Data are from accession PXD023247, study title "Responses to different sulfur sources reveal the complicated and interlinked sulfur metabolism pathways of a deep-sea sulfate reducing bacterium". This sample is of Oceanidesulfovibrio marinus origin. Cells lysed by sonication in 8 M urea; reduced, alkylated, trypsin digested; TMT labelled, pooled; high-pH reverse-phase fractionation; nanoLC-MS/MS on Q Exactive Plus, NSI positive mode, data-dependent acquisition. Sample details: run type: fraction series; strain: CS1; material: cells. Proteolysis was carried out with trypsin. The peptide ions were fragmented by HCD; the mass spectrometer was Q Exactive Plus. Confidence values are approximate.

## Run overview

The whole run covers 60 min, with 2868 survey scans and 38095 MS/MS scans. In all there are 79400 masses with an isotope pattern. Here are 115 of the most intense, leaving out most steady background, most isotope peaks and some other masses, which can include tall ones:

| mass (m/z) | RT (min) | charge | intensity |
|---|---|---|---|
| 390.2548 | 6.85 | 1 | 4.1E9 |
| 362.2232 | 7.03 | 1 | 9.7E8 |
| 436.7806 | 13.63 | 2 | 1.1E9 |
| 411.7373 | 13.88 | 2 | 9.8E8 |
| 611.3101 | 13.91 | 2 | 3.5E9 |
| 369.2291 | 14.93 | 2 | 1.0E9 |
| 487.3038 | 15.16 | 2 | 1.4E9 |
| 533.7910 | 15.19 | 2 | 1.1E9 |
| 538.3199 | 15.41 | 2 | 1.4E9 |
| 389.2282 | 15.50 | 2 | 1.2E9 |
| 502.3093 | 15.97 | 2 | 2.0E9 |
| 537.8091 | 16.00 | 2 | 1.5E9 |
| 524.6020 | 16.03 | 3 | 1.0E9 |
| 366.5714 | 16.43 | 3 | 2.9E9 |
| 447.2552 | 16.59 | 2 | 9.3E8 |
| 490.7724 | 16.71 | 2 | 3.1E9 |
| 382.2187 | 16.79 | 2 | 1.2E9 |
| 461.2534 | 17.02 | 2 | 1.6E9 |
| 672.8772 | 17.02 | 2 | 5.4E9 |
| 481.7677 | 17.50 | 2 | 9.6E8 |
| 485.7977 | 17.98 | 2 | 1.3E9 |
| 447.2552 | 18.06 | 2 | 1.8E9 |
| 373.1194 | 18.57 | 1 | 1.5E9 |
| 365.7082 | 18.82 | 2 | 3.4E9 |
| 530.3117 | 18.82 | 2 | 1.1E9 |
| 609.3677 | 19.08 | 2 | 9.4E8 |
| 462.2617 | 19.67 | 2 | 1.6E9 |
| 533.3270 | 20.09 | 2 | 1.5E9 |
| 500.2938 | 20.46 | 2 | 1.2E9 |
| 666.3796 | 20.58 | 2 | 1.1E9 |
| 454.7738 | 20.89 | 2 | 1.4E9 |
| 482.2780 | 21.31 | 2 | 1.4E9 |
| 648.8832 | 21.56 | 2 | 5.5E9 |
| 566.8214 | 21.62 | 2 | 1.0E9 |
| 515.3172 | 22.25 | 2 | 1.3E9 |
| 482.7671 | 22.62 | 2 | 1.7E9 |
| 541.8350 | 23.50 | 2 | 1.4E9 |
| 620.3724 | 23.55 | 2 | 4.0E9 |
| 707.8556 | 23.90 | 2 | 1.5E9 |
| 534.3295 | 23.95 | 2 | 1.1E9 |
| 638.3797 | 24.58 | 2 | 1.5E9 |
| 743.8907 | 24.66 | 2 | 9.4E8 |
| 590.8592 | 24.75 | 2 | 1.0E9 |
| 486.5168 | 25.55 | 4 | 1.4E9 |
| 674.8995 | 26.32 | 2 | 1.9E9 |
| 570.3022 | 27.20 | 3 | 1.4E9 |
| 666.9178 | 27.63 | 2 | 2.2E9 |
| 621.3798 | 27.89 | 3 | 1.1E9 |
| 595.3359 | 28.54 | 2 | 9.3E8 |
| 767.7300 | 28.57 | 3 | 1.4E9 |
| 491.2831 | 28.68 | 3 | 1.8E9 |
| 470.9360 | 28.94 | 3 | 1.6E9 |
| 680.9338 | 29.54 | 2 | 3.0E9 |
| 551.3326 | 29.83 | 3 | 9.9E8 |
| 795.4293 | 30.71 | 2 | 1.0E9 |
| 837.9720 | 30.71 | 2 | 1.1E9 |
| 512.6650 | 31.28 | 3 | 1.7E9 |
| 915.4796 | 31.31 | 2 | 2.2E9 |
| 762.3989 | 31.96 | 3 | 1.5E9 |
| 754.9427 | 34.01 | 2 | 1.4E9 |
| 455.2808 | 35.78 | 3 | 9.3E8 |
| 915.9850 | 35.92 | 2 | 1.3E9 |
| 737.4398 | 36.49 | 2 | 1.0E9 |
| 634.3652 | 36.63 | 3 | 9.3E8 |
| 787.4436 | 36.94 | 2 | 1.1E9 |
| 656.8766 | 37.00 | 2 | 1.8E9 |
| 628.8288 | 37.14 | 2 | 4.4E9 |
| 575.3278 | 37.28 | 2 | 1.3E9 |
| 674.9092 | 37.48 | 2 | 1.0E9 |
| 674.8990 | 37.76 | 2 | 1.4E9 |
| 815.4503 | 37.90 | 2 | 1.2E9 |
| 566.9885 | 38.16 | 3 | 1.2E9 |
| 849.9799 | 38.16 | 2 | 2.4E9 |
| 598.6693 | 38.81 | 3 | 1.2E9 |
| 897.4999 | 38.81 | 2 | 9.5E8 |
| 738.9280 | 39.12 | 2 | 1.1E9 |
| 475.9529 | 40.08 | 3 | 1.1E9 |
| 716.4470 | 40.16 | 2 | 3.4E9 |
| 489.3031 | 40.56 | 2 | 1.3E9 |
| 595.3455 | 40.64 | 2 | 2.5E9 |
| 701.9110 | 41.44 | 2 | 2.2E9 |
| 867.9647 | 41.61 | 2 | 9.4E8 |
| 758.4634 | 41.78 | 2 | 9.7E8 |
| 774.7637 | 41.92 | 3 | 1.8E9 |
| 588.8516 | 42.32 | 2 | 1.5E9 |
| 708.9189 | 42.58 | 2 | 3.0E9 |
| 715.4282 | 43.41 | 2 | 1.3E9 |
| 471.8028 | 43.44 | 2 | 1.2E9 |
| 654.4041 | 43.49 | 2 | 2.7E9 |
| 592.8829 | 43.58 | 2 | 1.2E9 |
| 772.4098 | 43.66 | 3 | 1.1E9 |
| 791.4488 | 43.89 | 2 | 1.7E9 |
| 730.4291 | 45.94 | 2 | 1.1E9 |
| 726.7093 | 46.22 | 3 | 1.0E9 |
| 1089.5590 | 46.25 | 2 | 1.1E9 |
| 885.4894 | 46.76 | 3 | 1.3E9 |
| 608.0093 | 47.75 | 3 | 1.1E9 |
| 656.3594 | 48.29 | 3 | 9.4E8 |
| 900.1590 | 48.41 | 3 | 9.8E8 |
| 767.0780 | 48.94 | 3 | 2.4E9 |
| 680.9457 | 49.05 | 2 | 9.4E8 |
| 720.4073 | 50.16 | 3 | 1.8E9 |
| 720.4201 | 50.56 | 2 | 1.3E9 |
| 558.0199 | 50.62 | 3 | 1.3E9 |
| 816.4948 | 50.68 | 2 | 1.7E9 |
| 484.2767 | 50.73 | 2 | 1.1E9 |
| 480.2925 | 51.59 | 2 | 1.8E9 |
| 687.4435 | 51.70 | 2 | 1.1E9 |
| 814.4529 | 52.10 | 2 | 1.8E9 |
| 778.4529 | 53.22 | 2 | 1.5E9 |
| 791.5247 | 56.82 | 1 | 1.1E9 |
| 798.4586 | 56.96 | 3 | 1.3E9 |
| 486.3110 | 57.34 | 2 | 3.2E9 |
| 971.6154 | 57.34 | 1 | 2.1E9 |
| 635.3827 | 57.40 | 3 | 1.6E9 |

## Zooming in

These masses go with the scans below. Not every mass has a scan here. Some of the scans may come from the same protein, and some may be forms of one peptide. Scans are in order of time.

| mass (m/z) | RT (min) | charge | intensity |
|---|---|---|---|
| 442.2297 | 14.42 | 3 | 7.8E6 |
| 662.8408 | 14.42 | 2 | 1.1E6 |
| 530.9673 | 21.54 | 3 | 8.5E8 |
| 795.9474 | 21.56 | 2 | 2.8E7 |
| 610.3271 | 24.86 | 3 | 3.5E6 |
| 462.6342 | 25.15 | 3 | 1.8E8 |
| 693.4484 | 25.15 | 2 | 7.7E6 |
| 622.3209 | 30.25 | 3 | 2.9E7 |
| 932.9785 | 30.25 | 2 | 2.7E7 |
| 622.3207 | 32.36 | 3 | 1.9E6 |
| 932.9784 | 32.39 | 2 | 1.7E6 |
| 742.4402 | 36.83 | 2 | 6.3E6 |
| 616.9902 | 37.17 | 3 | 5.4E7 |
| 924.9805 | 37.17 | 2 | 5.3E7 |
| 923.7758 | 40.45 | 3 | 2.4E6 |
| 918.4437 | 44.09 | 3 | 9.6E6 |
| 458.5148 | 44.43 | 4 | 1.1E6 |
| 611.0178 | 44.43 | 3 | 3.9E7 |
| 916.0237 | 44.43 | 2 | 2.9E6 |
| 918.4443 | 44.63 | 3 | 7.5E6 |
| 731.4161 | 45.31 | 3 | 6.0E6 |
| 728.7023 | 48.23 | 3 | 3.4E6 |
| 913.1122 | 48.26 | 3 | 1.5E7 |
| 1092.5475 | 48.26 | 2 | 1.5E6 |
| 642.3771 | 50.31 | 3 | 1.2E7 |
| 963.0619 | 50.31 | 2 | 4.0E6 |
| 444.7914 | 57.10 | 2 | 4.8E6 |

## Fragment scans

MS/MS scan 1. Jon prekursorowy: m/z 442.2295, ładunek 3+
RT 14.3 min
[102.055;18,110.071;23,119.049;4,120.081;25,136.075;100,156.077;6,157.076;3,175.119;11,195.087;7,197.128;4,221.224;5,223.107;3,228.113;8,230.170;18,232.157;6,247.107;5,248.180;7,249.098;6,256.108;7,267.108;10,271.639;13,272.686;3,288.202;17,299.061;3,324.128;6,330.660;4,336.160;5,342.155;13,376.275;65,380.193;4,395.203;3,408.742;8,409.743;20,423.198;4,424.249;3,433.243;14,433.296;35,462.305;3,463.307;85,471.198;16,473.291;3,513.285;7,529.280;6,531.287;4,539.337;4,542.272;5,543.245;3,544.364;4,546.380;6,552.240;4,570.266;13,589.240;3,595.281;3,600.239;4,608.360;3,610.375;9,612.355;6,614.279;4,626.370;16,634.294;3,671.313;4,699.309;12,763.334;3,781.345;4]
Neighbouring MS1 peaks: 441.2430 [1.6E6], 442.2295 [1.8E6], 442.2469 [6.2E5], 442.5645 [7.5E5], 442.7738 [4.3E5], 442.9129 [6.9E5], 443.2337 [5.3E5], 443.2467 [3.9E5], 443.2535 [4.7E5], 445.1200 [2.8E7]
Peptide call: FGHEVEYSK[+229.1629] (almost certain)
Source protein: 3-isopropylmalate dehydrogenase (leuB, A0A6P1ZGP7)
Labelled peaks: 136.075 = imm. Y, 463.307 = y(2), 376.275 = y(1), 120.081 = imm. F, 110.071 = imm. H, 102.055 = imm. E, 230.170 = cleaved tag, 471.198 = b(4), 626.370 = y(3), 570.266 = b(5), 342.155 = b(3), 699.309 = b(6), 267.108 = HE internal, 195.087 = GH internal, 324.128 = GHE internal, 232.157 = y(2)²⁺, 249.098 = HE-H2O internal, 542.272 = a(5), 423.198 = GHEV internal, 671.313 = a(6), 608.360 = y(3)-H2O

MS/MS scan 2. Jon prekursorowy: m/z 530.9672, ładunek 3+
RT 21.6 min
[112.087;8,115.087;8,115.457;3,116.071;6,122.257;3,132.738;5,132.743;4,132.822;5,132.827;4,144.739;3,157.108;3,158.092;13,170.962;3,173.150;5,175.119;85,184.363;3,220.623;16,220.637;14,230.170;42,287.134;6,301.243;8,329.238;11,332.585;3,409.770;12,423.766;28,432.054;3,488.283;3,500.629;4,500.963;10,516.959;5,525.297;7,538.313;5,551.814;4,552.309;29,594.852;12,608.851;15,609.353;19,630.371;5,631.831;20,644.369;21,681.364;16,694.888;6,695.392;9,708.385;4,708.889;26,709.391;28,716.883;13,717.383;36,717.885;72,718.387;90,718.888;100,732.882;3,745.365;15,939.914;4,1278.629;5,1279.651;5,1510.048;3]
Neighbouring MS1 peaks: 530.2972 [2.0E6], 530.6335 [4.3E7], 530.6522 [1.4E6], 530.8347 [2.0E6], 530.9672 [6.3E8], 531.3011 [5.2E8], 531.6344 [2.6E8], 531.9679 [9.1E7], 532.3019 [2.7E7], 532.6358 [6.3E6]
Peptide call: [+229.1629]-VC[+57.0215]K[+229.1629]PC[+57.0215]IAER (almost certain)
Source protein: Multidrug transporter (DQK91_16395, A0A6P1ZCX5)
Labelled peaks: 175.119 = y(1), 230.170 = cleaved tag, 552.309 = b(5)²⁺, 423.766 = b(3)²⁺, 709.391 = b(8)²⁺ M+1, 708.889 = b(8)²⁺, 644.369 = b(7)²⁺, 631.831 = y(8)²⁺, 609.353 = b(6)²⁺ M+1, 608.851 = b(6)²⁺, 745.365 = y(6), 158.092 = y(1)-NH3, 329.238 = b(1), 112.087 = imm. R-NH3, 301.243 = a(1), 287.134 = y(2)-NH3, 551.814 = y(7)²⁺, 488.283 = y(4), 157.108 = y(1)-H2O

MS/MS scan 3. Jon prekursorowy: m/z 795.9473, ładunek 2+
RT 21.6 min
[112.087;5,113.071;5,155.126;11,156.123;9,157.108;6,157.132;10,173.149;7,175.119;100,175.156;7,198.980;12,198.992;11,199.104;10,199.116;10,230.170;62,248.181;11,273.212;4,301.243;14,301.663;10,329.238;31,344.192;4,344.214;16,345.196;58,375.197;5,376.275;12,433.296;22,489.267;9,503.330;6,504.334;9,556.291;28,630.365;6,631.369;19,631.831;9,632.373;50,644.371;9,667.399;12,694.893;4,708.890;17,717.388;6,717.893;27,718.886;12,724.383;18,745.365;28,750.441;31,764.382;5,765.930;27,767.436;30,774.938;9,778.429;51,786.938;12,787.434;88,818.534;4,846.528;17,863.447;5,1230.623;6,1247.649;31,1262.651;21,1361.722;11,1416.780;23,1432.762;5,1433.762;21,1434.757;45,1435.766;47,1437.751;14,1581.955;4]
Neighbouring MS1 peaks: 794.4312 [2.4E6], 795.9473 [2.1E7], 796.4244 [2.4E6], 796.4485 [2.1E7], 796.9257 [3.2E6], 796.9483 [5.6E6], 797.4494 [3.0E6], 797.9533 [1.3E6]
Same neutral mass as scan 2, at another charge and at about the same time. Recurring here: that scan's b(1), b(7)²⁺, b(8)²⁺, y(1), y(6) and y(8)²⁺.
Peptide call: [+229.1629]-VC[+57.0215]K[+229.1629]PC[+57.0215]IAER (highly likely)
Source protein: Multidrug transporter (DQK91_16395, A0A6P1ZCX5)
Labelled peaks: 175.119 = y(1), 787.434 = prec-NH3²⁺, 230.170 = cleaved tag, 329.238 = b(1), 745.365 = y(6), 1416.780 = b(8), 1262.651 = y(8), 846.528 = b(3), 708.890 = b(8)²⁺, 301.243 = a(1), 786.938 = prec-H2O²⁺, 644.371 = b(7)²⁺, 631.831 = y(8)²⁺, 489.267 = b(2), 157.108 = y(1)-H2O, 375.197 = y(3), 112.087 = imm. R-NH3, 818.534 = a(3)

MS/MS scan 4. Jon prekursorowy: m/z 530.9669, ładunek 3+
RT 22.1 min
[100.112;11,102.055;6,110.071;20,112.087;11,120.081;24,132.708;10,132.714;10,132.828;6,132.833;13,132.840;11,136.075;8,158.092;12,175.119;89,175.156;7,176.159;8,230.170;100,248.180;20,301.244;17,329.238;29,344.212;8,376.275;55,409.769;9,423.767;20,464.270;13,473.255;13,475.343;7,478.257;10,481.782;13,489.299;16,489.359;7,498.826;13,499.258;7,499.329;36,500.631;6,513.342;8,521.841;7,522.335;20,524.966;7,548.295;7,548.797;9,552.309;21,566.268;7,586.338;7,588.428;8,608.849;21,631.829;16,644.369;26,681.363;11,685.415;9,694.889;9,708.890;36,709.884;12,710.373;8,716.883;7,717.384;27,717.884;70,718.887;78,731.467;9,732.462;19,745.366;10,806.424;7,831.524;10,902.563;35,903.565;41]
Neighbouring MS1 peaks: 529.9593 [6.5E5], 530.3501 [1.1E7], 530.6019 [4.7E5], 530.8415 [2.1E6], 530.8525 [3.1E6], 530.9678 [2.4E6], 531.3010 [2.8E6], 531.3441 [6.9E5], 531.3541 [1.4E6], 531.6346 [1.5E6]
The same precursor as scan 2. The peaks in common include scan 2's b(3)²⁺, b(5)²⁺, b(6)²⁺, b(7)²⁺, b(8)²⁺, y(1), y(6) and y(8)²⁺.
Peptide call: [+229.1629]-VC[+57.0215]K[+229.1629]PC[+57.0215]IAER (almost certain)
Source protein: Multidrug transporter (DQK91_16395, A0A6P1ZCX5)
Labelled peaks: 230.170 = cleaved tag, 175.119 = y(1), 708.890 = b(8)²⁺, 329.238 = b(1), 644.369 = b(7)²⁺, 608.849 = b(6)²⁺, 552.309 = b(5)²⁺, 423.767 = b(3)²⁺, 301.244 = a(1), 631.829 = y(8)²⁺, 158.092 = y(1)-NH3, 112.087 = imm. R-NH3, 745.366 = y(6), 524.966 = prec-H2O³⁺, 102.055 = imm. E

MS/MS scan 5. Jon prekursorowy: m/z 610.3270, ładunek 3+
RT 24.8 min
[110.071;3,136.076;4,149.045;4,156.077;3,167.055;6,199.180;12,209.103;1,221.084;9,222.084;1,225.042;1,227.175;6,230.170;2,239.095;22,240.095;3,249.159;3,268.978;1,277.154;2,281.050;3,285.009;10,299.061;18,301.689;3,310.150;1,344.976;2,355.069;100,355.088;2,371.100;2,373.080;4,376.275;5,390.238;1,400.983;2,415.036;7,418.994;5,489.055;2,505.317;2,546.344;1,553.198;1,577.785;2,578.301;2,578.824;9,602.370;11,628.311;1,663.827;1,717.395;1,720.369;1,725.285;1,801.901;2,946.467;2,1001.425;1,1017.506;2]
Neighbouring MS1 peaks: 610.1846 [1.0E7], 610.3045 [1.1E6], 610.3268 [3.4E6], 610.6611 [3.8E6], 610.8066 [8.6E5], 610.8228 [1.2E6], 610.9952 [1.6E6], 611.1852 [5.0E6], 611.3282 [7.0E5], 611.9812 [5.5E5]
Peptide call: ILYIATHANDDPEK[+229.1629] (almost certain)
Source protein: Multidrug transporter (DQK91_16395, A0A6P1ZCX5)
Labelled peaks: 199.180 = a(2), 602.370 = y(3), 227.175 = b(2), 376.275 = y(1), 136.076 = imm. Y, 301.689 = y(3)²⁺, 110.071 = imm. H, 801.901 = y(12)²⁺, 230.170 = cleaved tag, 577.785 = y(8)²⁺, 505.317 = y(2), 946.467 = y(6), 1017.506 = y(7), 663.827 = y(10)²⁺, 720.369 = y(11)²⁺, 390.238 = b(3), 717.395 = y(4), 310.150 = ATH internal, 628.311 = y(9)²⁺

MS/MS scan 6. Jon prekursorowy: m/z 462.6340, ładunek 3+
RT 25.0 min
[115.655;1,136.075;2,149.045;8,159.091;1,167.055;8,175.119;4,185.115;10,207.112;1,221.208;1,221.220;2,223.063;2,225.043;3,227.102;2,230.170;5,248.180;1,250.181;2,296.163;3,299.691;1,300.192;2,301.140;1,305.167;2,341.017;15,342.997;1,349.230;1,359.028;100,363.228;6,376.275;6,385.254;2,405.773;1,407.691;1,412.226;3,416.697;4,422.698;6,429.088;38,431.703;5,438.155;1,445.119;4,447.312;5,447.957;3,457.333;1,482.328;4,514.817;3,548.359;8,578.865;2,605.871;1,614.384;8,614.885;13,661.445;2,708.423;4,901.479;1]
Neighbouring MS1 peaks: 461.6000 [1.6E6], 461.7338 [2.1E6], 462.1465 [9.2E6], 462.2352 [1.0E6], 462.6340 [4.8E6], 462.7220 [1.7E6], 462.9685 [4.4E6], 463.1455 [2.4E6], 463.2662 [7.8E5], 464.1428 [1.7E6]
Peptide call: [+229.1629]-LRPEITAK[+229.1629] (highly likely)
Source protein: 3-isopropylmalate dehydrogenase (leuB, A0A6P1ZGP7)
Labelled peaks: 548.359 = y(3), 376.275 = y(1), 363.228 = b(4)²⁺, 447.312 = y(2), 230.170 = cleaved tag, 708.423 = b(4)-NH3, 482.328 = b(2)-NH3, 250.181 = b(2)²⁺, 661.445 = y(4)

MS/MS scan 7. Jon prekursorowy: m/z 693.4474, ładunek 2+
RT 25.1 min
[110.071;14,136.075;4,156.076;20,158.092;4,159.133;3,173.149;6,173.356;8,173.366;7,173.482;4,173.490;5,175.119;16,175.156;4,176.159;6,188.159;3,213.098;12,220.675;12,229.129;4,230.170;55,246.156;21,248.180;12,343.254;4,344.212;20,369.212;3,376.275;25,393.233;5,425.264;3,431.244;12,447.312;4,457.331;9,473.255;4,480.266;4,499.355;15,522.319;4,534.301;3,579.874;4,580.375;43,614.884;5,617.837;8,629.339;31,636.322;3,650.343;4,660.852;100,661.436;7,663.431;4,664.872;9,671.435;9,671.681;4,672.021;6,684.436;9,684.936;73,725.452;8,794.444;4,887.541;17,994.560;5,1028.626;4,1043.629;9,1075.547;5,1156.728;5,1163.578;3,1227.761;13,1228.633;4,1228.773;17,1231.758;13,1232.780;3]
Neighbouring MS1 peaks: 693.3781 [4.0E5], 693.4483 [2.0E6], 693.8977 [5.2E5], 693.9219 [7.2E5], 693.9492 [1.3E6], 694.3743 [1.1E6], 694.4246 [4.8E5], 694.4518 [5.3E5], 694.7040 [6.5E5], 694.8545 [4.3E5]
Same neutral mass as scan 6, in a different charge state and at about the same time. Recurring here: that scan's y(1), y(2) and y(4).
Peptide call: [+229.1629]-LRPEITAK[+229.1629] (highly likely)
Source protein: 3-isopropylmalate dehydrogenase (leuB, A0A6P1ZGP7)
Labelled peaks: 684.936 = prec-NH3²⁺, 230.170 = cleaved tag, 376.275 = y(1), 887.541 = y(6), 499.355 = b(2), 684.436 = prec-H2O²⁺, 1043.629 = y(7), 725.452 = b(4), 661.436 = y(4), 447.312 = y(2), 522.319 = y(7)²⁺, 343.254 = b(1)

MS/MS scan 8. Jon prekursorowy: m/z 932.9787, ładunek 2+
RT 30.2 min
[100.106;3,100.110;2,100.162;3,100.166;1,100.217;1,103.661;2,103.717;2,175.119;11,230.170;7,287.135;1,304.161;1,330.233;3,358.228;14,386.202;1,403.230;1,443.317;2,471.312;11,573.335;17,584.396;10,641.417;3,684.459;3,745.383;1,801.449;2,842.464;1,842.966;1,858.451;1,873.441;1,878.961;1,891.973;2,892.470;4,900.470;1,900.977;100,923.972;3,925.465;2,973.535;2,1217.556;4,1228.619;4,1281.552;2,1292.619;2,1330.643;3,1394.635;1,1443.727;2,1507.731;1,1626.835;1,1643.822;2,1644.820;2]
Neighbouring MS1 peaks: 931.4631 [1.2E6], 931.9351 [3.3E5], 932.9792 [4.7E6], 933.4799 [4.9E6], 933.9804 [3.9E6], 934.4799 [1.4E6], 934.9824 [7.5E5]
Peptide call: [+229.1629]-QLLGC[+57.0215]TAM[+15.9949]GDAVVER (almost certain)
Source protein: 3-isopropylmalate dehydrogenase (leuB, A0A6P1ZGP7)
Labelled peaks: 900.977 = prec-CH4SO²⁺, 573.335 = y(5), 358.228 = b(1), 175.119 = y(1), 471.312 = b(2), 584.396 = b(3), 230.170 = cleaved tag, 1228.619 = b(10)-CH4SO, 1217.556 = y(12)-CH4SO, 330.233 = a(1), 641.417 = b(4), 923.972 = prec-H2O²⁺, 1330.643 = y(13)-CH4SO, 1281.552 = y(12), 1292.619 = b(10), 801.449 = b(5), 1443.727 = y(14)-CH4SO, 443.317 = a(2), 973.535 = b(7), 403.230 = y(3), 386.202 = y(3)-NH3, 304.161 = y(2), 1507.731 = y(14), 745.383 = y(7), 1394.635 = y(13), 287.135 = y(2)-NH3, 1626.835 = b(14)-CH4SO

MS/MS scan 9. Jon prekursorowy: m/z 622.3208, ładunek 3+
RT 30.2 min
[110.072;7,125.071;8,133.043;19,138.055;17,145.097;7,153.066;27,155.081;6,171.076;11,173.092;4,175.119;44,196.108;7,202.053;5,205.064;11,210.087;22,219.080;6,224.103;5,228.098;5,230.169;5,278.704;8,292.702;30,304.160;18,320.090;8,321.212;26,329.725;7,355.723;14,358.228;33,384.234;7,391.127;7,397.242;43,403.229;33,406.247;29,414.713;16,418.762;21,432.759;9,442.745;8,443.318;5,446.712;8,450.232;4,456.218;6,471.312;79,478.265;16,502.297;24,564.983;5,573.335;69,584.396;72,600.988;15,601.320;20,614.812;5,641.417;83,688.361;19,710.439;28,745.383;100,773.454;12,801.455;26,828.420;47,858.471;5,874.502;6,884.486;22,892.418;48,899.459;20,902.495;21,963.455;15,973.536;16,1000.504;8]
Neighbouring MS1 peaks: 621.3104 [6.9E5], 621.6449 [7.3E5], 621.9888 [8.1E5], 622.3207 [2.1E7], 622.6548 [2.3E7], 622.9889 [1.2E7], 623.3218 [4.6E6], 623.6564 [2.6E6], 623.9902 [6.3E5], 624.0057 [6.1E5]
Same neutral mass as scan 8, at another charge and at about the same time. Recurring here: that scan's b(4), b(5), b(7), y(1), y(2), y(3), y(5) and y(7).
Peptide call: [+229.1629]-QLLGC[+57.0215]TAM[+15.9949]GDAVVER (almost certain)
Source protein: 3-isopropylmalate dehydrogenase (leuB, A0A6P1ZGP7)
Labelled peaks: 745.383 = y(7), 641.417 = b(4), 471.312 = b(2), 584.396 = b(3), 573.335 = y(5), 892.418 = y(8), 828.420 = y(8)-CH4SO, 175.119 = y(1), 358.228 = b(1), 403.229 = y(3), 801.455 = b(5), 502.297 = y(4), 884.486 = b(6)-H2O, 902.495 = b(6), 899.459 = y(9)-CH4SO, 601.320 = prec-CH4SO³⁺ M+1, 688.361 = y(6), 133.043 = imm. C(cam), 304.160 = y(2), 973.536 = b(7), 414.713 = y(8)-CH4SO²⁺, 963.455 = y(9), 600.988 = prec-CH4SO³⁺, 773.454 = a(5), 205.064 = M[+15.9949]G internal, 446.712 = y(8)²⁺, 320.090 = M[+15.9949]GD internal, 1000.504 = y(10)-CH4SO, 145.097 = TA-CO internal, 391.127 = AM[+15.9949]GD internal, 874.502 = a(6), 219.080 = AM[+15.9949] internal, 155.081 = TA-H2O internal, 230.169 = cleaved tag, 443.318 = a(2), 173.092 = TA internal

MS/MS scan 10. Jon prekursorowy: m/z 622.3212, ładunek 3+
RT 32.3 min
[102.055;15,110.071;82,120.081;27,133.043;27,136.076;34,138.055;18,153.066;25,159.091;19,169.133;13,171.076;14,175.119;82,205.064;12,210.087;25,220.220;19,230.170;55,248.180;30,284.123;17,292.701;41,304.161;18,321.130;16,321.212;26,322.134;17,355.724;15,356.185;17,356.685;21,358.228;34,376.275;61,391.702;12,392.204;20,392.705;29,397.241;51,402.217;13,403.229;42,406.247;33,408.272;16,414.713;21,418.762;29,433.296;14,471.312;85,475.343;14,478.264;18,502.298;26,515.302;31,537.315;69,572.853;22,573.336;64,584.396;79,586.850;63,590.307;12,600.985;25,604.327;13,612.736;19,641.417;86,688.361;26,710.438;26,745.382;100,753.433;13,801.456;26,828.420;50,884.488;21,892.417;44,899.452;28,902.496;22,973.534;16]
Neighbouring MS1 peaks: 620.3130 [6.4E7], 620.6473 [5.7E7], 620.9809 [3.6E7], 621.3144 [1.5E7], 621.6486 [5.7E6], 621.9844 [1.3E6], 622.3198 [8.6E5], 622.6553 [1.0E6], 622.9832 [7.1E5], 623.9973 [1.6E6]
Same neutral mass as scan 8, in a different charge state, but 2 min later. Recurring here: scan 8's b(3), b(4), b(7), y(1), y(2), y(3), y(5) and y(7).
Peptide call: [+229.1629]-QLLGC[+57.0215]TAM[+15.9949]GDAVVER (almost certain)
Source protein: 3-isopropylmalate dehydrogenase (leuB, A0A6P1ZGP7)
Labelled peaks: 745.382 = y(7), 641.417 = b(4), 471.312 = b(2), 175.119 = y(1), 584.396 = b(3), 573.336 = y(5), 230.170 = cleaved tag, 828.420 = y(8)-CH4SO, 892.417 = y(8), 403.229 = y(3), 358.228 = b(1), 899.452 = y(9)-CH4SO, 133.043 = imm. C(cam), 502.298 = y(4), 688.361 = y(6), 600.985 = prec-CH4SO³⁺, 902.496 = b(6), 884.488 = b(6)-H2O, 304.161 = y(2), 973.534 = b(7), 102.055 = imm. E

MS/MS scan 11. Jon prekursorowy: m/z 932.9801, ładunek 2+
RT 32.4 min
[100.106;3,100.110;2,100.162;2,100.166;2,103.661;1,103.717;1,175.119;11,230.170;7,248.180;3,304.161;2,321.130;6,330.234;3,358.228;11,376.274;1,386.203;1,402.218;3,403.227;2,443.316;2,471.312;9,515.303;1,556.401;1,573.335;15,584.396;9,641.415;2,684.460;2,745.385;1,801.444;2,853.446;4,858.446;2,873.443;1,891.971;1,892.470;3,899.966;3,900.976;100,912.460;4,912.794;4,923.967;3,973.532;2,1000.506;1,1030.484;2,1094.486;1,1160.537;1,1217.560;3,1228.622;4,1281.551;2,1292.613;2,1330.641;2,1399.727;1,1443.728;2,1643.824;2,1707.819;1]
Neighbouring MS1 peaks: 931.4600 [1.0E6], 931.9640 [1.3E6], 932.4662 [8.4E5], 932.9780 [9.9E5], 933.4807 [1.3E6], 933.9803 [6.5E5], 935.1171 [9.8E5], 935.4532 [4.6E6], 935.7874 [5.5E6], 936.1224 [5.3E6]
The same precursor as scan 8, but 2 min later. The peaks in common include scan 8's b(7), b(10), y(1), y(2), y(3), y(5), y(7) and y(12).
Peptide call: [+229.1629]-QLLGC[+57.0215]TAM[+15.9949]GDAVVER (almost certain)
Source protein: 3-isopropylmalate dehydrogenase (leuB, A0A6P1ZGP7)
Labelled peaks: 900.976 = prec-CH4SO²⁺, 573.335 = y(5), 175.119 = y(1), 358.228 = b(1), 471.312 = b(2), 584.396 = b(3), 230.170 = cleaved tag, 1228.622 = b(10)-CH4SO, 1217.560 = y(12)-CH4SO, 923.967 = prec-H2O²⁺, 330.234 = a(1), 1292.613 = b(10), 1281.551 = y(12), 973.532 = b(7), 1443.728 = y(14)-CH4SO, 641.415 = b(4), 403.227 = y(3), 443.316 = a(2), 304.161 = y(2), 1330.641 = y(13)-CH4SO, 801.444 = b(5), 745.385 = y(7), 556.401 = a(3), 386.203 = y(3)-NH3, 1000.506 = y(10)-CH4SO, 1160.537 = y(11)-CH4SO

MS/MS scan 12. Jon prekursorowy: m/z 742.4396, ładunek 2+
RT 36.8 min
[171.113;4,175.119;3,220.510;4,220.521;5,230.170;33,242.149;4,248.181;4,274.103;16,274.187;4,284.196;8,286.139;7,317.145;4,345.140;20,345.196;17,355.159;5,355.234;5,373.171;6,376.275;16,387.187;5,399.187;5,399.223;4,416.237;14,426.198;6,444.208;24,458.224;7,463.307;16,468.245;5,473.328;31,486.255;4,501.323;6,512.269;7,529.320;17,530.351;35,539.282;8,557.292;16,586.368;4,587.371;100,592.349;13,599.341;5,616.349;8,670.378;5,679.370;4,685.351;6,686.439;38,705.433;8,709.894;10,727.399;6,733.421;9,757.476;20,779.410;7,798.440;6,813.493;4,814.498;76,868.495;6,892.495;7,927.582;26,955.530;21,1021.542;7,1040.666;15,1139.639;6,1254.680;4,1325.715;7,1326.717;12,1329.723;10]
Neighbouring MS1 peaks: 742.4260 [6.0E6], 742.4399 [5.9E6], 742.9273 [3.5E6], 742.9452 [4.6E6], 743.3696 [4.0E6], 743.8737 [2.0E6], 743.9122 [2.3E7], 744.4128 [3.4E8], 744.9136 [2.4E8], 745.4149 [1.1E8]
Peptide call: ASDAVLLGAVGGPK[+229.1629] (almost certain)
Source protein: 3-isopropylmalate dehydrogenase (leuB, A0A6P1ZGP7)
Labelled peaks: 587.371 = y(4), 814.498 = y(7), 686.439 = y(5), 530.351 = y(3), 230.170 = cleaved tag, 473.328 = y(2), 927.582 = y(8), 444.208 = b(5), 345.140 = b(4), 757.476 = y(6), 274.103 = b(3), 376.275 = y(1), 557.292 = b(6), 1040.666 = y(9), 539.282 = b(6)-H2O, 284.196 = AVL internal, 286.139 = DAV internal, 727.399 = b(8), 373.171 = SDAV internal, 426.198 = b(5)-H2O, 798.440 = b(9), 355.234 = LLGA internal, 670.378 = b(7), 317.145 = a(4), 171.113 = AV internal, 242.149 = LGA internal, 399.223 = DAVL internal

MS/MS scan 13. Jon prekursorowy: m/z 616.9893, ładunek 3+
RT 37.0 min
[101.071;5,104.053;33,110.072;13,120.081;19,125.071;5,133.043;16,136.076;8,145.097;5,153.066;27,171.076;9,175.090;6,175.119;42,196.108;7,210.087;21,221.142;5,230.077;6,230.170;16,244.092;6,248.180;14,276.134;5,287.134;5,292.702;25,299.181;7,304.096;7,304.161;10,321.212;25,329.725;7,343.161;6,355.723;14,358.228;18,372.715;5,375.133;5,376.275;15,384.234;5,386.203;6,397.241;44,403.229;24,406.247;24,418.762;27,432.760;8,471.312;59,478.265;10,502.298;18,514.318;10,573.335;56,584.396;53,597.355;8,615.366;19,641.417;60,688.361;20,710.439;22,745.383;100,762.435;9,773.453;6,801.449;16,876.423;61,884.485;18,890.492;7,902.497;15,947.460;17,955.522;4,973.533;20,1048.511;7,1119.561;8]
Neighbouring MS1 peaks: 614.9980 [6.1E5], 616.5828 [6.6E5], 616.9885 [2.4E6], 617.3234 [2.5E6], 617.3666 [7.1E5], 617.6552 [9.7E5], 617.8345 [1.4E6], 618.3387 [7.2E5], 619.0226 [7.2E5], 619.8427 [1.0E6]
Relative to scan 9, this peptide measures about 15.99 Da lighter. Recurring here: scan 9's b(7), y(1), y(2), y(3), y(4), y(5), y(6) and y(7). Shifted by that mass: that scan's y(8) to 876.423, y(9) to 947.460.
Peptide call: [+229.1629]-QLLGC[+57.0215]TAMGDAVVER (almost certain)
Source protein: 3-isopropylmalate dehydrogenase (leuB, A0A6P1ZGP7)
Labelled peaks: 745.383 = y(7), 876.423 = y(8), 641.417 = b(4), 471.312 = b(2), 573.335 = y(5), 584.396 = b(3), 175.119 = y(1), 104.053 = imm. M, 403.229 = y(3), 973.533 = b(7), 688.361 = y(6), 502.298 = y(4), 358.228 = b(1), 884.485 = b(6)-H2O, 947.460 = y(9), 230.170 = cleaved tag, 801.449 = b(5), 133.043 = imm. C(cam), 902.497 = b(6), 304.161 = y(2), 304.096 = MGD internal, 1048.511 = y(10), 773.453 = a(5), 244.092 = GDA internal, 386.203 = y(3)-NH3, 343.161 = GDAV internal, 101.071 = imm. Q, 375.133 = AMGD internal, 287.134 = y(2)-NH3, 955.522 = b(7)-H2O

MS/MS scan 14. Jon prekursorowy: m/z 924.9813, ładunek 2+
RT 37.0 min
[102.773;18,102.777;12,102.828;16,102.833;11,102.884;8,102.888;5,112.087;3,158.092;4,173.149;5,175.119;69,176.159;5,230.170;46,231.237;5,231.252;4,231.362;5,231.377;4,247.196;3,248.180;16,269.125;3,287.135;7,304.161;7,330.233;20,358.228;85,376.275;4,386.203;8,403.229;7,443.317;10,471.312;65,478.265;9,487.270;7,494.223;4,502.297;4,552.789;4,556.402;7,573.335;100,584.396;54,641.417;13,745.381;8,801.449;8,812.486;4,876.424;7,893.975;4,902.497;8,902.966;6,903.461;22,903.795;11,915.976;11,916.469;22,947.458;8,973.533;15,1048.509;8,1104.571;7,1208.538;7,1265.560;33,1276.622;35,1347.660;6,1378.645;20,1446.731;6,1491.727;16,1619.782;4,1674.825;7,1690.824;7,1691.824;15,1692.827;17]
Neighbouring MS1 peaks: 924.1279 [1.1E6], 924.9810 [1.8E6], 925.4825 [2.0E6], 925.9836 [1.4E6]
The same neutral mass as scan 13, in a different charge state and at about the same time. The peaks in common include that scan's y(2), y(3), y(4), y(5), y(7), y(8), y(9) and y(10).
Peptide call: [+229.1629]-QLLGC[+57.0215]TAMGDAVVER (almost certain)
Source protein: 3-isopropylmalate dehydrogenase (leuB, A0A6P1ZGP7)
Labelled peaks: 573.335 = y(5), 358.228 = b(1), 175.119 = y(1), 471.312 = b(2), 584.396 = b(3), 230.170 = cleaved tag, 1276.622 = b(10), 1265.560 = y(12), 916.469 = prec-NH3²⁺, 1378.645 = y(13), 330.233 = a(1), 1491.727 = y(14), 973.533 = b(7), 641.417 = b(4), 915.976 = prec-H2O²⁺, 443.317 = a(2), 801.449 = b(5), 902.497 = b(6), 947.458 = y(9), 745.381 = y(7), 386.203 = y(3)-NH3, 1048.509 = y(10), 403.229 = y(3), 1208.538 = y(11), 1104.571 = b(8), 287.135 = y(2)-NH3, 304.161 = y(2), 1674.825 = b(14), 556.402 = a(3), 876.424 = y(8), 1446.731 = b(12), 1347.660 = b(11), 158.092 = y(1)-NH3, 502.297 = y(4), 112.087 = imm. R-NH3

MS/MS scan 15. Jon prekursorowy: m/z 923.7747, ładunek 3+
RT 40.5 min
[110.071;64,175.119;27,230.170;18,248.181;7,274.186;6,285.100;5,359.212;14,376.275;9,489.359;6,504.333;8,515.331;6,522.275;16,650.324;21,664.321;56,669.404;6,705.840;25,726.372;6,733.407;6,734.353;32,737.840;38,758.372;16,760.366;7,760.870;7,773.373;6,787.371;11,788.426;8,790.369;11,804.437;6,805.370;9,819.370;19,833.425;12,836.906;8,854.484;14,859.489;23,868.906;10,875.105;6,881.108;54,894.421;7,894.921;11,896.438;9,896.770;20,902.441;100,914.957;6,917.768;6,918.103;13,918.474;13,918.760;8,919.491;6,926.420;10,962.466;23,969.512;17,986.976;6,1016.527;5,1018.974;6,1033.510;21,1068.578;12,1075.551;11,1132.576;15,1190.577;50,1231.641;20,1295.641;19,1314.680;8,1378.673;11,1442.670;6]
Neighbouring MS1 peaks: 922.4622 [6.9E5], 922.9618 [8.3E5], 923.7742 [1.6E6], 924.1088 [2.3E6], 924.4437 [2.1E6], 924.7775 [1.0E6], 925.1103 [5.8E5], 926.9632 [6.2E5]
Peptide call: [+229.1629]-EYPDVELDHM[+15.9949]YVDNAAM[+15.9949]QLVR (almost certain)
Source protein: 3-isopropylmalate dehydrogenase (leuB, A0A6P1ZGP7)
Labelled peaks: 902.441 = prec-CH4SO³⁺, 110.071 = imm. H, 664.321 = b(9)²⁺, 1190.577 = b(8), 737.840 = b(10)²⁺, 734.353 = b(4), 175.119 = y(1), 962.466 = b(6), 1033.510 = y(9), 1231.641 = y(11)-CH4SO, 1295.641 = y(11), 819.370 = b(11)²⁺, 230.170 = cleaved tag, 969.512 = y(9)-CH4SO, 522.275 = b(2), 758.372 = y(13)-CH4SO²⁺, 1132.576 = y(10), 854.484 = y(8)-CH4SO, 359.212 = b(1), 918.474 = y(8), 918.103 = prec-NH3³⁺, 833.425 = b(5), 1068.578 = y(10)-CH4SO, 1378.673 = y(12)-CH4SO, 1075.551 = b(7), 790.369 = y(13)²⁺, 926.420 = b(13)²⁺, 868.906 = b(12)²⁺, 917.768 = prec-H2O³⁺, 669.404 = y(6)-CH4SO, 274.186 = y(2), 515.331 = y(4), 804.437 = y(7), 733.407 = y(6), 1442.670 = y(12), 285.100 = HM[+15.9949] internal

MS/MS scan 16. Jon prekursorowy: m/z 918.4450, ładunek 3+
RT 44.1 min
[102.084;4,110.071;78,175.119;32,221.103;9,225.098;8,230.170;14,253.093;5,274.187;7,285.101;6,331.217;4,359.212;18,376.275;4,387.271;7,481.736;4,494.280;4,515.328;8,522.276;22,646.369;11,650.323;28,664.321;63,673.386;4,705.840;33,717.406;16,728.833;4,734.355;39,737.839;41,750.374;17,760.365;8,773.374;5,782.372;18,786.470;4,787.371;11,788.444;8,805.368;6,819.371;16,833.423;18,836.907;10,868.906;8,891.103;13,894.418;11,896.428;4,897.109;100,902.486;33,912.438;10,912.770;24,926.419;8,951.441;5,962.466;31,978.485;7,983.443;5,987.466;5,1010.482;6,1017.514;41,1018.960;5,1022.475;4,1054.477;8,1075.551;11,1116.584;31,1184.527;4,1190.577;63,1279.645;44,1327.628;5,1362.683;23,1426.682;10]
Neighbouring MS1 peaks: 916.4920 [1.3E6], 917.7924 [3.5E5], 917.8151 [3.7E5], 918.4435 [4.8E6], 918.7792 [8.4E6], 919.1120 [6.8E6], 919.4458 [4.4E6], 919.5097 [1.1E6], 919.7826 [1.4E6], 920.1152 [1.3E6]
Relative to scan 15, this peptide measures about 15.99 Da lighter. Recurring here: scan 15's b(9)²⁺, b(10)²⁺, b(11)²⁺, b(12)²⁺, b(13)²⁺, y(1), y(2) and y(4). Shifted by that mass: that scan's y(6) to 717.406, y(7) to 788.444, y(8) to 902.486, y(9) to 1017.514, y(10) to 1116.584.
Peptide call: [+229.1629]-EYPDVELDHM[+15.9949]YVDNAAMQLVR (almost certain)
Source protein: 3-isopropylmalate dehydrogenase (leuB, A0A6P1ZGP7)
Labelled peaks: 897.109 = prec-CH4SO³⁺, 110.071 = imm. H, 664.321 = b(9)²⁺, 1190.577 = b(8), 1279.645 = y(11), 1017.514 = y(9), 737.839 = b(10)²⁺, 734.355 = b(4), 902.486 = y(8), 175.119 = y(1), 1116.584 = y(10), 962.466 = b(6), 912.770 = prec-NH3³⁺, 1362.683 = y(12)-CH4SO, 522.276 = b(2), 782.372 = y(13)²⁺, 359.212 = b(1), 833.423 = b(5), 750.374 = y(13)-CH4SO²⁺, 717.406 = y(6), 819.371 = b(11)²⁺, 230.170 = cleaved tag, 1075.551 = b(7), 646.369 = y(5), 912.438 = prec-H2O³⁺, 1426.682 = y(12), 868.906 = b(12)²⁺, 788.444 = y(7), 225.098 = DH-CO internal, 1054.477 = b(16)²⁺, 926.419 = b(13)²⁺, 515.328 = y(4), 274.187 = y(2), 387.271 = y(3), 978.485 = y(17)-CH4SO²⁺, 285.101 = HM[+15.9949] internal, 1010.482 = y(17)²⁺, 1018.960 = b(15)²⁺, 253.093 = DH internal, 983.443 = b(14)²⁺, 773.374 = y(13)-H2O²⁺, 1327.628 = b(9), 728.833 = b(10)-H2O²⁺, 331.217 = a(1), 494.280 = a(2), 896.428 = y(15)²⁺

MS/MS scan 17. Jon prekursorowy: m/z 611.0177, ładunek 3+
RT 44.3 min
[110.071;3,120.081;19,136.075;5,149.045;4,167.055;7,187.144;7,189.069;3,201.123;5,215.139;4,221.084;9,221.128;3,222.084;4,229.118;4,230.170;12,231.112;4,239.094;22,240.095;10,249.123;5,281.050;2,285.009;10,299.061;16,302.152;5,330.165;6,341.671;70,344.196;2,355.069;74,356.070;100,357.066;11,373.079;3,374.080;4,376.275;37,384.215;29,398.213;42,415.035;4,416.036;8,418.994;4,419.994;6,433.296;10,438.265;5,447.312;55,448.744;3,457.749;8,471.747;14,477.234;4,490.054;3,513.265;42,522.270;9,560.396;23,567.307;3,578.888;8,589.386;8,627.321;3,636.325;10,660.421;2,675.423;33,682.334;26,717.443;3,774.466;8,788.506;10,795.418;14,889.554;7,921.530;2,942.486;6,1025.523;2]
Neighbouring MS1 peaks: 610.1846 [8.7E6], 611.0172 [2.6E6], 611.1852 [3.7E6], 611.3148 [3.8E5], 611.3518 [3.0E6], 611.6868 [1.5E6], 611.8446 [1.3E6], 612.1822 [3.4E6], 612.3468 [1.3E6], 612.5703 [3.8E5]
Peptide call: [+229.1629]-AHEDIFTLDLAK[+229.1629] (almost certain)
Source protein: Lysophospholipid acyltransferase family protein (E8L03_09035, A0ABX6NH81)
Labelled peaks: 341.671 = b(4)²⁺, 447.312 = y(2), 513.265 = b(7)-H2O²⁺, 398.213 = b(5)²⁺, 376.275 = y(1), 675.423 = y(4), 682.334 = b(4), 560.396 = y(3), 120.081 = imm. F, 795.418 = b(5), 471.747 = b(6)²⁺, 230.170 = cleaved tag, 636.325 = b(9)²⁺, 788.506 = y(5), 522.270 = b(7)²⁺, 187.144 = TL-CO internal, 889.554 = y(6), 330.165 = TLD internal, 942.486 = b(6), 201.123 = DI-CO internal, 249.123 = FT internal, 438.265 = b(2), 229.118 = DI internal, 215.139 = TL internal, 477.234 = DIFT internal, 231.112 = FT-H2O internal, 110.071 = imm. H, 567.307 = b(3), 627.321 = b(9)-H2O²⁺, 221.128 = FT-CO internal, 1025.523 = b(7)-H2O

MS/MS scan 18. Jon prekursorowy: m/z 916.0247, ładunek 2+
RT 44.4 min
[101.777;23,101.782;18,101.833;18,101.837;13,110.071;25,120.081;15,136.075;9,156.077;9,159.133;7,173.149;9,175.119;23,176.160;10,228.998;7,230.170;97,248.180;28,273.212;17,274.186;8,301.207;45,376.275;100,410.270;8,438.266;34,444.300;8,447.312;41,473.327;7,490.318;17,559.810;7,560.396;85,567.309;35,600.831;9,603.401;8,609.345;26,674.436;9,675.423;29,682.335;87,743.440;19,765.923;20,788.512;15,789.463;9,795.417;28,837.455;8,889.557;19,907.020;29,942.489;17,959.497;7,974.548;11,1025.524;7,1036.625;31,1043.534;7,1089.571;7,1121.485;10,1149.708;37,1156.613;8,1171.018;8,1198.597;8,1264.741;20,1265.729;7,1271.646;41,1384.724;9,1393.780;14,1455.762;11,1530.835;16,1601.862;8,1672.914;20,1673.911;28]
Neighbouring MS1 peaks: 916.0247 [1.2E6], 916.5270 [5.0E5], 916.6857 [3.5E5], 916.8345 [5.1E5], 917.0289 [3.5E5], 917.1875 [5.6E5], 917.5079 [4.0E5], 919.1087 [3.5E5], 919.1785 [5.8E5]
Same neutral mass as scan 17, at another charge and at about the same time. Recurring here: that scan's b(5), b(6), y(1), y(2), y(3), y(4), y(5) and y(6).
Peptide call: [+229.1629]-AHEDIFTLDLAK[+229.1629] (almost certain)
Source protein: Lysophospholipid acyltransferase family protein (E8L03_09035, A0ABX6NH81)
Labelled peaks: 376.275 = y(1), 230.170 = cleaved tag, 682.335 = b(4), 560.396 = y(3), 301.207 = b(1), 1271.646 = b(9), 447.312 = y(2), 1149.708 = y(8), 567.309 = b(3), 438.266 = b(2), 1036.625 = y(7), 675.423 = y(4), 907.020 = prec-H2O²⁺, 795.417 = b(5), 110.071 = imm. H, 765.923 = y(11)²⁺, 1264.741 = y(9), 889.557 = y(6), 273.212 = a(1), 942.489 = b(6), 1530.835 = y(11), 788.512 = y(5), 120.081 = imm. F, 1393.780 = y(10), 1455.762 = b(11), 1384.724 = b(10), 410.270 = a(2), 1156.613 = b(8), 1043.534 = b(7), 1025.524 = b(7)-H2O

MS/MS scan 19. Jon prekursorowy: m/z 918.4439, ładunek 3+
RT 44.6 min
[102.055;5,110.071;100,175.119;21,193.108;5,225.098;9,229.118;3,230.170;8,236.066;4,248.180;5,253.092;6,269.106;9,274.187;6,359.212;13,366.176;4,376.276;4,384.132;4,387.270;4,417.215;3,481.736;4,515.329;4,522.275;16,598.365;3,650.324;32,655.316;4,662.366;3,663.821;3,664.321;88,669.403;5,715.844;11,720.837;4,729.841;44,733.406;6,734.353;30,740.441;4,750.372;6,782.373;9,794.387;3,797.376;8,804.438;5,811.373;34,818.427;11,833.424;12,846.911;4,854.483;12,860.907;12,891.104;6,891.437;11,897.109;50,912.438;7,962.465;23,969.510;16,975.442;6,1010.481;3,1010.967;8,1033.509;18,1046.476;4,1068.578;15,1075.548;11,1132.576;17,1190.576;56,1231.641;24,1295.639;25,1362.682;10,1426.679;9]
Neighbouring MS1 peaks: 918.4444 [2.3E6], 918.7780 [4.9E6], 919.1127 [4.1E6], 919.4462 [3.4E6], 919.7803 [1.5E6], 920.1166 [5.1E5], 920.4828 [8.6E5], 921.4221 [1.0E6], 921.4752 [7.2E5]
The same precursor as scan 16. A modification may sit on another residue here, which would move the fragments between the two sites. Shared peaks include scan 16's b(9)²⁺, y(1), y(2), y(3), y(4), y(12), y(13)²⁺ and y(17)²⁺.
Peptide call: [+229.1629]-EYPDVELDHMYVDNAAM[+15.9949]QLVR (almost certain)
Source protein: 3-isopropylmalate dehydrogenase (leuB, A0A6P1ZGP7)
Labelled peaks: 110.071 = imm. H, 664.321 = b(9)²⁺, 1190.576 = b(8), 897.109 = prec-CH4SO³⁺, 729.841 = b(10)²⁺, 811.373 = b(11)²⁺, 734.353 = b(4), 1295.639 = y(11), 1231.641 = y(11)-CH4SO, 962.465 = b(6), 175.119 = y(1), 1033.509 = y(9), 1132.576 = y(10), 969.510 = y(9)-CH4SO, 522.275 = b(2), 1068.578 = y(10)-CH4SO, 359.212 = b(1), 854.483 = y(8)-CH4SO, 860.907 = b(12)²⁺, 833.424 = b(5), 1075.548 = b(7), 1362.682 = y(12)-CH4SO, 1426.679 = y(12), 269.106 = HM internal, 782.373 = y(13)²⁺, 225.098 = DH-CO internal, 1010.967 = b(15)²⁺, 230.170 = cleaved tag, 912.438 = prec-H2O³⁺, 253.092 = DH internal, 750.372 = y(13)-CH4SO²⁺, 274.187 = y(2), 733.406 = y(6), 975.442 = b(14)²⁺, 669.403 = y(6)-CH4SO, 804.438 = y(7), 102.055 = imm. E, 387.270 = y(3), 515.329 = y(4), 655.316 = b(9)-H2O²⁺, 384.132 = DHM internal, 366.176 = LDH internal, 720.837 = b(10)-H2O²⁺, 1046.476 = b(16)²⁺, 740.441 = y(7)-CH4SO, 1010.481 = y(17)²⁺, 229.118 = VE internal, 662.366 = y(5), 598.365 = y(5)-CH4SO

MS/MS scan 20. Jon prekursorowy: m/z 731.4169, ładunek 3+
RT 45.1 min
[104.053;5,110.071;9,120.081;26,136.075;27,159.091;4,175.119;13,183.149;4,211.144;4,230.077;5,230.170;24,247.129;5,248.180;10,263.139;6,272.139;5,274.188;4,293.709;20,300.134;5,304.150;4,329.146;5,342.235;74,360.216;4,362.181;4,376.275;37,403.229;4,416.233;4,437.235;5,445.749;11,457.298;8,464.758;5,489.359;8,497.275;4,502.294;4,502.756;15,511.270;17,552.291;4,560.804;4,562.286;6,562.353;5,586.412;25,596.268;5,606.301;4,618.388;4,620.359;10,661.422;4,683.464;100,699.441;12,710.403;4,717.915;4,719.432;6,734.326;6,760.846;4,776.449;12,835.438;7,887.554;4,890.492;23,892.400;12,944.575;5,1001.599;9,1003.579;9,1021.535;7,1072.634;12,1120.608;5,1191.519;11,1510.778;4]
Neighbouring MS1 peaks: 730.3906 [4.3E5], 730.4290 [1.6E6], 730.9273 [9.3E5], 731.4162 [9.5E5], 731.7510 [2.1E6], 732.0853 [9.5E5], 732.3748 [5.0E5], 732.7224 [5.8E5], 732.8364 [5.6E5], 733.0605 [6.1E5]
Peptide call: K[+229.1629]GFVDNMVAGGGFPPIK[+229.1629] (highly likely)
Source protein: Multidrug transporter (DQK91_16395, A0A6P1ZCX5)
Labelled peaks: 683.464 = y(4), 342.235 = y(4)²⁺, 376.275 = y(1), 120.081 = imm. F, 586.412 = y(3), 230.170 = cleaved tag, 890.492 = b(6), 293.709 = y(3)²⁺, 511.270 = b(7)²⁺, 502.756 = b(7)-NH3²⁺, 776.449 = b(5), 1072.634 = y(9), 445.749 = b(6)²⁺, 1001.599 = y(8), 489.359 = y(2), 1021.535 = b(7), 437.235 = b(6)-NH3²⁺, 230.077 = DN internal, 1120.608 = b(8), 104.053 = imm. M, 329.146 = VDN internal, 944.575 = y(7), 562.353 = b(3), 552.291 = b(8)-NH3²⁺, 560.804 = b(8)²⁺, 211.144 = PI internal, 887.554 = y(6), 183.149 = PI-CO internal, 661.422 = b(4)

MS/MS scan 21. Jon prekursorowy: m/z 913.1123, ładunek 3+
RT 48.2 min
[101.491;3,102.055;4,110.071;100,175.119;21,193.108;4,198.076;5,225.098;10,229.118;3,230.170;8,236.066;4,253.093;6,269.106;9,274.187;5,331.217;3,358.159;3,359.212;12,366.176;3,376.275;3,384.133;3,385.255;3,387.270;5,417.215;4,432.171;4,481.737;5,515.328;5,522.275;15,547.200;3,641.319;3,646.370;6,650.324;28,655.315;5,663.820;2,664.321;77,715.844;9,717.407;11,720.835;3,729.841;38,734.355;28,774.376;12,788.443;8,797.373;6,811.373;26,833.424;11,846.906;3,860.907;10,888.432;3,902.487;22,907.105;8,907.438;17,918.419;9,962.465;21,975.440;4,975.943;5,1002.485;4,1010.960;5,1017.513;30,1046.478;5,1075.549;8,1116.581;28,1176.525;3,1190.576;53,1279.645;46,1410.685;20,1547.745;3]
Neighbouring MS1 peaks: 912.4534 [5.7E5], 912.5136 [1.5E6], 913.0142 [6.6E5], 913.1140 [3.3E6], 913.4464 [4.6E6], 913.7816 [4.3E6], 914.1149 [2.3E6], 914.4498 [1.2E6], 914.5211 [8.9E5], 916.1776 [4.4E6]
Relative to scan 19, this peptide measures about 15.99 Da lighter. Shared peaks include that scan's b(12)²⁺, b(14)²⁺, b(15)²⁺, b(16)²⁺, y(1), y(2), y(3) and y(4). Shifted by that mass: scan 19's y(5) to 646.370, y(6) to 717.407, y(7) to 788.443, y(9) to 1017.513, y(10) to 1116.581.
Peptide call: [+229.1629]-EYPDVELDHMYVDNAAMQLVR (almost certain)
Source protein: 3-isopropylmalate dehydrogenase (leuB, A0A6P1ZGP7)
Labelled peaks: 110.071 = imm. H, 664.321 = b(9)²⁺, 1190.576 = b(8), 1279.645 = y(11), 729.841 = b(10)²⁺, 1017.513 = y(9), 1116.581 = y(10), 734.355 = b(4), 811.373 = b(11)²⁺, 902.487 = y(8), 175.119 = y(1), 962.465 = b(6), 1410.685 = y(12), 907.438 = prec-NH3³⁺, 522.275 = b(2), 774.376 = y(13)²⁺, 359.212 = b(1), 833.424 = b(5), 717.407 = y(6), 225.098 = DH-CO internal, 860.907 = b(12)²⁺, 269.106 = HM internal, 918.419 = b(13)²⁺, 1075.549 = b(7), 230.170 = cleaved tag, 788.443 = y(7), 907.105 = prec-H2O³⁺, 253.093 = DH internal, 646.370 = y(5), 975.943 = b(14)²⁺ M+1, 655.315 = b(9)-H2O²⁺, 387.270 = y(3), 515.328 = y(4), 1046.478 = b(16)²⁺, 1010.960 = b(15)²⁺, 274.187 = y(2), 102.055 = imm. E, 1002.485 = y(17)²⁺, 975.440 = b(14)²⁺, 432.171 = HMY internal, 720.835 = b(10)-H2O²⁺, 384.133 = DHM internal, 229.118 = VE internal, 366.176 = LDH internal, 1547.745 = y(13), 358.159 = ELD internal, 547.200 = DHMY internal, 888.432 = y(15)²⁺, 331.217 = a(1)

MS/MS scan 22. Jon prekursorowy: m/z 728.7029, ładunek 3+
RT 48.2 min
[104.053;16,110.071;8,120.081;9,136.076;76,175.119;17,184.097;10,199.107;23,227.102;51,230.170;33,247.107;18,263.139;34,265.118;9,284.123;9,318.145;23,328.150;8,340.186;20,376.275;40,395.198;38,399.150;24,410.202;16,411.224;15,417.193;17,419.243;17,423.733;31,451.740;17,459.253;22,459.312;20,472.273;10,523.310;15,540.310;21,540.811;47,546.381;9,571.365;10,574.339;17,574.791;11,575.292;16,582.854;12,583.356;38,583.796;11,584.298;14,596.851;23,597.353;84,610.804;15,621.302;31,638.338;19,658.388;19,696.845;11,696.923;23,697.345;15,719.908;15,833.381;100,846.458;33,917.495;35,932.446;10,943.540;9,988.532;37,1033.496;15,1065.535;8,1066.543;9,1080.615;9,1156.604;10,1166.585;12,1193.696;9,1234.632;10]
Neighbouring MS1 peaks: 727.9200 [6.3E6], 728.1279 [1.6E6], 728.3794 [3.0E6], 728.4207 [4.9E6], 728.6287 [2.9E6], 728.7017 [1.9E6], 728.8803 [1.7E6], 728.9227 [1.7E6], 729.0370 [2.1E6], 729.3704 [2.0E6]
Peptide call: [+229.1629]-VLESMGAAYTVPDSDMLR (almost certain)
Source protein: Lysophospholipid acyltransferase family protein (E8L03_09035, A0ABX6NH81)
Labelled peaks: 833.381 = y(7), 136.076 = imm. Y, 988.532 = b(8), 917.495 = b(7), 846.458 = b(6), 230.170 = cleaved tag, 621.302 = y(5), 417.193 = y(7)²⁺, 175.119 = y(1), 419.243 = y(3), 104.053 = imm. M, 1033.496 = y(9), 571.365 = b(3), 1234.632 = b(10)-H2O, 932.446 = y(8)

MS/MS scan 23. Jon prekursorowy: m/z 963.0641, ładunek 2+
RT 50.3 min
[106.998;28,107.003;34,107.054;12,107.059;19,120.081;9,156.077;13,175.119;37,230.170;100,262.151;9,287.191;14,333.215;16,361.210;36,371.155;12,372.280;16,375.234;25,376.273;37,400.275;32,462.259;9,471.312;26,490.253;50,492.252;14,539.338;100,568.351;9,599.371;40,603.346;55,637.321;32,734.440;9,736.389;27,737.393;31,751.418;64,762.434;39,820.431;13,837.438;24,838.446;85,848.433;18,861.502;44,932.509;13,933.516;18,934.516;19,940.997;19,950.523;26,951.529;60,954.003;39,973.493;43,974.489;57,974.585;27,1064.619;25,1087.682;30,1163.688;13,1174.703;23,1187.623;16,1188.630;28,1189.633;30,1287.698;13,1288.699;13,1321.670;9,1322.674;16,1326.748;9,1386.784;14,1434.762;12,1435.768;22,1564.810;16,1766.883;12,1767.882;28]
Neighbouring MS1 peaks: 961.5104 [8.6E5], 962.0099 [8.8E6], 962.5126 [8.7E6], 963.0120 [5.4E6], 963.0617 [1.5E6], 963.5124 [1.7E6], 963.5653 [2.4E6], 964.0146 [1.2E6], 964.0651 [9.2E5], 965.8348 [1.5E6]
Peptide call: [+229.1629]-GIAQYVLLSPDYK[+229.1629] (almost certain)
Source protein: Lysophospholipid acyltransferase family protein (E8L03_09035, A0ABX6NH81)
Labelled peaks: 230.170 = cleaved tag, 539.338 = y(2), 838.446 = y(5), 751.418 = y(4), 951.529 = y(6), 861.502 = b(6), 599.371 = b(4), 762.434 = b(5), 376.273 = y(1), 400.275 = b(2), 974.585 = b(7), 471.312 = b(3), 1064.619 = y(7), 1174.703 = b(9), 934.516 = y(6)-NH3, 933.516 = y(6)-H2O, 372.280 = a(2), 1386.784 = b(11), 287.191 = b(1), 1163.688 = y(8), 1326.748 = y(9), 734.440 = a(5)
Likely co-fragmented peptide: [+229.1629]-MEFVTLPGTDVELSR [z=2] - 175.119 = y(1), 262.151 = y(2), 375.234 = y(3), 490.253 = b(2), 603.346 = y(5), 637.321 = b(3), 736.389 = b(4), 837.438 = b(5), 950.523 = b(6), 973.493 = y(9), 1187.623 = y(11)

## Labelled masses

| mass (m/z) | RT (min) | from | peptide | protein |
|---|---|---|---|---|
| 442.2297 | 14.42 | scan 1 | FGHEVEYSK[+229.1629] | leuB |
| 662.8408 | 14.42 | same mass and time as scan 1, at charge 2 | FGHEVEYSK[+229.1629] | leuB |
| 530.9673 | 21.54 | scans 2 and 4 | [+229.1629]-VC[+57.0215]K[+229.1629]PC[+57.0215]IAER | Multidrug transporter (A0A6P1ZCX5) |
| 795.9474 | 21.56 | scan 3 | [+229.1629]-VC[+57.0215]K[+229.1629]PC[+57.0215]IAER | Multidrug transporter (A0A6P1ZCX5) |
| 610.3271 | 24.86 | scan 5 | ILYIATHANDDPEK[+229.1629] | Multidrug transporter (A0A6P1ZCX5) |
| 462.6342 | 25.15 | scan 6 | [+229.1629]-LRPEITAK[+229.1629] | leuB |
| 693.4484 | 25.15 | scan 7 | [+229.1629]-LRPEITAK[+229.1629] | leuB |
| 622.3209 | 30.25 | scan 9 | [+229.1629]-QLLGC[+57.0215]TAM[+15.9949]GDAVVER | leuB |
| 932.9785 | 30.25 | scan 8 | [+229.1629]-QLLGC[+57.0215]TAM[+15.9949]GDAVVER | leuB |
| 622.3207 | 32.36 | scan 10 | [+229.1629]-QLLGC[+57.0215]TAM[+15.9949]GDAVVER | leuB |
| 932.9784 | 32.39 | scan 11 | [+229.1629]-QLLGC[+57.0215]TAM[+15.9949]GDAVVER | leuB |
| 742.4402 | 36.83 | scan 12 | ASDAVLLGAVGGPK[+229.1629] | leuB |
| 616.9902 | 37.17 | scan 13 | [+229.1629]-QLLGC[+57.0215]TAMGDAVVER | leuB |
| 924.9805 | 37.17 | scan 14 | [+229.1629]-QLLGC[+57.0215]TAMGDAVVER | leuB |
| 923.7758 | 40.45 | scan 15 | [+229.1629]-EYPDVELDHM[+15.9949]YVDNAAM[+15.9949]QLVR | leuB |
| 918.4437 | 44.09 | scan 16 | [+229.1629]-EYPDVELDHM[+15.9949]YVDNAAMQLVR | leuB |
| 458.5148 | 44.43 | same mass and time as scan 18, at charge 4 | [+229.1629]-AHEDIFTLDLAK[+229.1629] | Lysophospholipid acyltransferase family protein (A0ABX6NH81) |
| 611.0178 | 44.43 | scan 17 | [+229.1629]-AHEDIFTLDLAK[+229.1629] | Lysophospholipid acyltransferase family protein (A0ABX6NH81) |
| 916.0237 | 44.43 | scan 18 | [+229.1629]-AHEDIFTLDLAK[+229.1629] | Lysophospholipid acyltransferase family protein (A0ABX6NH81) |
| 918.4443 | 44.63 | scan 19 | [+229.1629]-EYPDVELDHMYVDNAAM[+15.9949]QLVR | leuB |
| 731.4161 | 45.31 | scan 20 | K[+229.1629]GFVDNMVAGGGFPPIK[+229.1629] | Multidrug transporter (A0A6P1ZCX5) |
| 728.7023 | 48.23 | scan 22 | [+229.1629]-VLESMGAAYTVPDSDMLR | Lysophospholipid acyltransferase family protein (A0ABX6NH81) |
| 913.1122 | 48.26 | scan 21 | [+229.1629]-EYPDVELDHMYVDNAAMQLVR | leuB |
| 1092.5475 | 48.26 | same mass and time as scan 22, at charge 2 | [+229.1629]-VLESMGAAYTVPDSDMLR | Lysophospholipid acyltransferase family protein (A0ABX6NH81) |
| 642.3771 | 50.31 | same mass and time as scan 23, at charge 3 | [+229.1629]-GIAQYVLLSPDYK[+229.1629] | Lysophospholipid acyltransferase family protein (A0ABX6NH81) |
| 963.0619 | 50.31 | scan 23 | [+229.1629]-GIAQYVLLSPDYK[+229.1629] | Lysophospholipid acyltransferase family protein (A0ABX6NH81) |
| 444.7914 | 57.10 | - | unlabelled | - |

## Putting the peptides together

- Scans 1, 6, 7, 8, 9, 10, 11, 12, 13, 14, 15, 16, 19 and 21: 5 peptides of 3-isopropylmalate dehydrogenase (leuB, A0A6P1ZGP7). These scans cover residues 32-40, 65-78, 120-127, 212-232 and 342-356 of its 358 residues.
- Scans 2, 3, 4, 5 and 20: 3 peptides of Multidrug transporter (DQK91_16395, A0A6P1ZCX5). These scans cover residues 8-21, 53-69 and 84-92 of its 124 residues.
- Scans 17, 18, 22 and 23: 3 peptides of Lysophospholipid acyltransferase family protein (E8L03_09035, A0ABX6NH81). These scans cover residues 2-13, 59-76 and 463-475 of its 623 residues.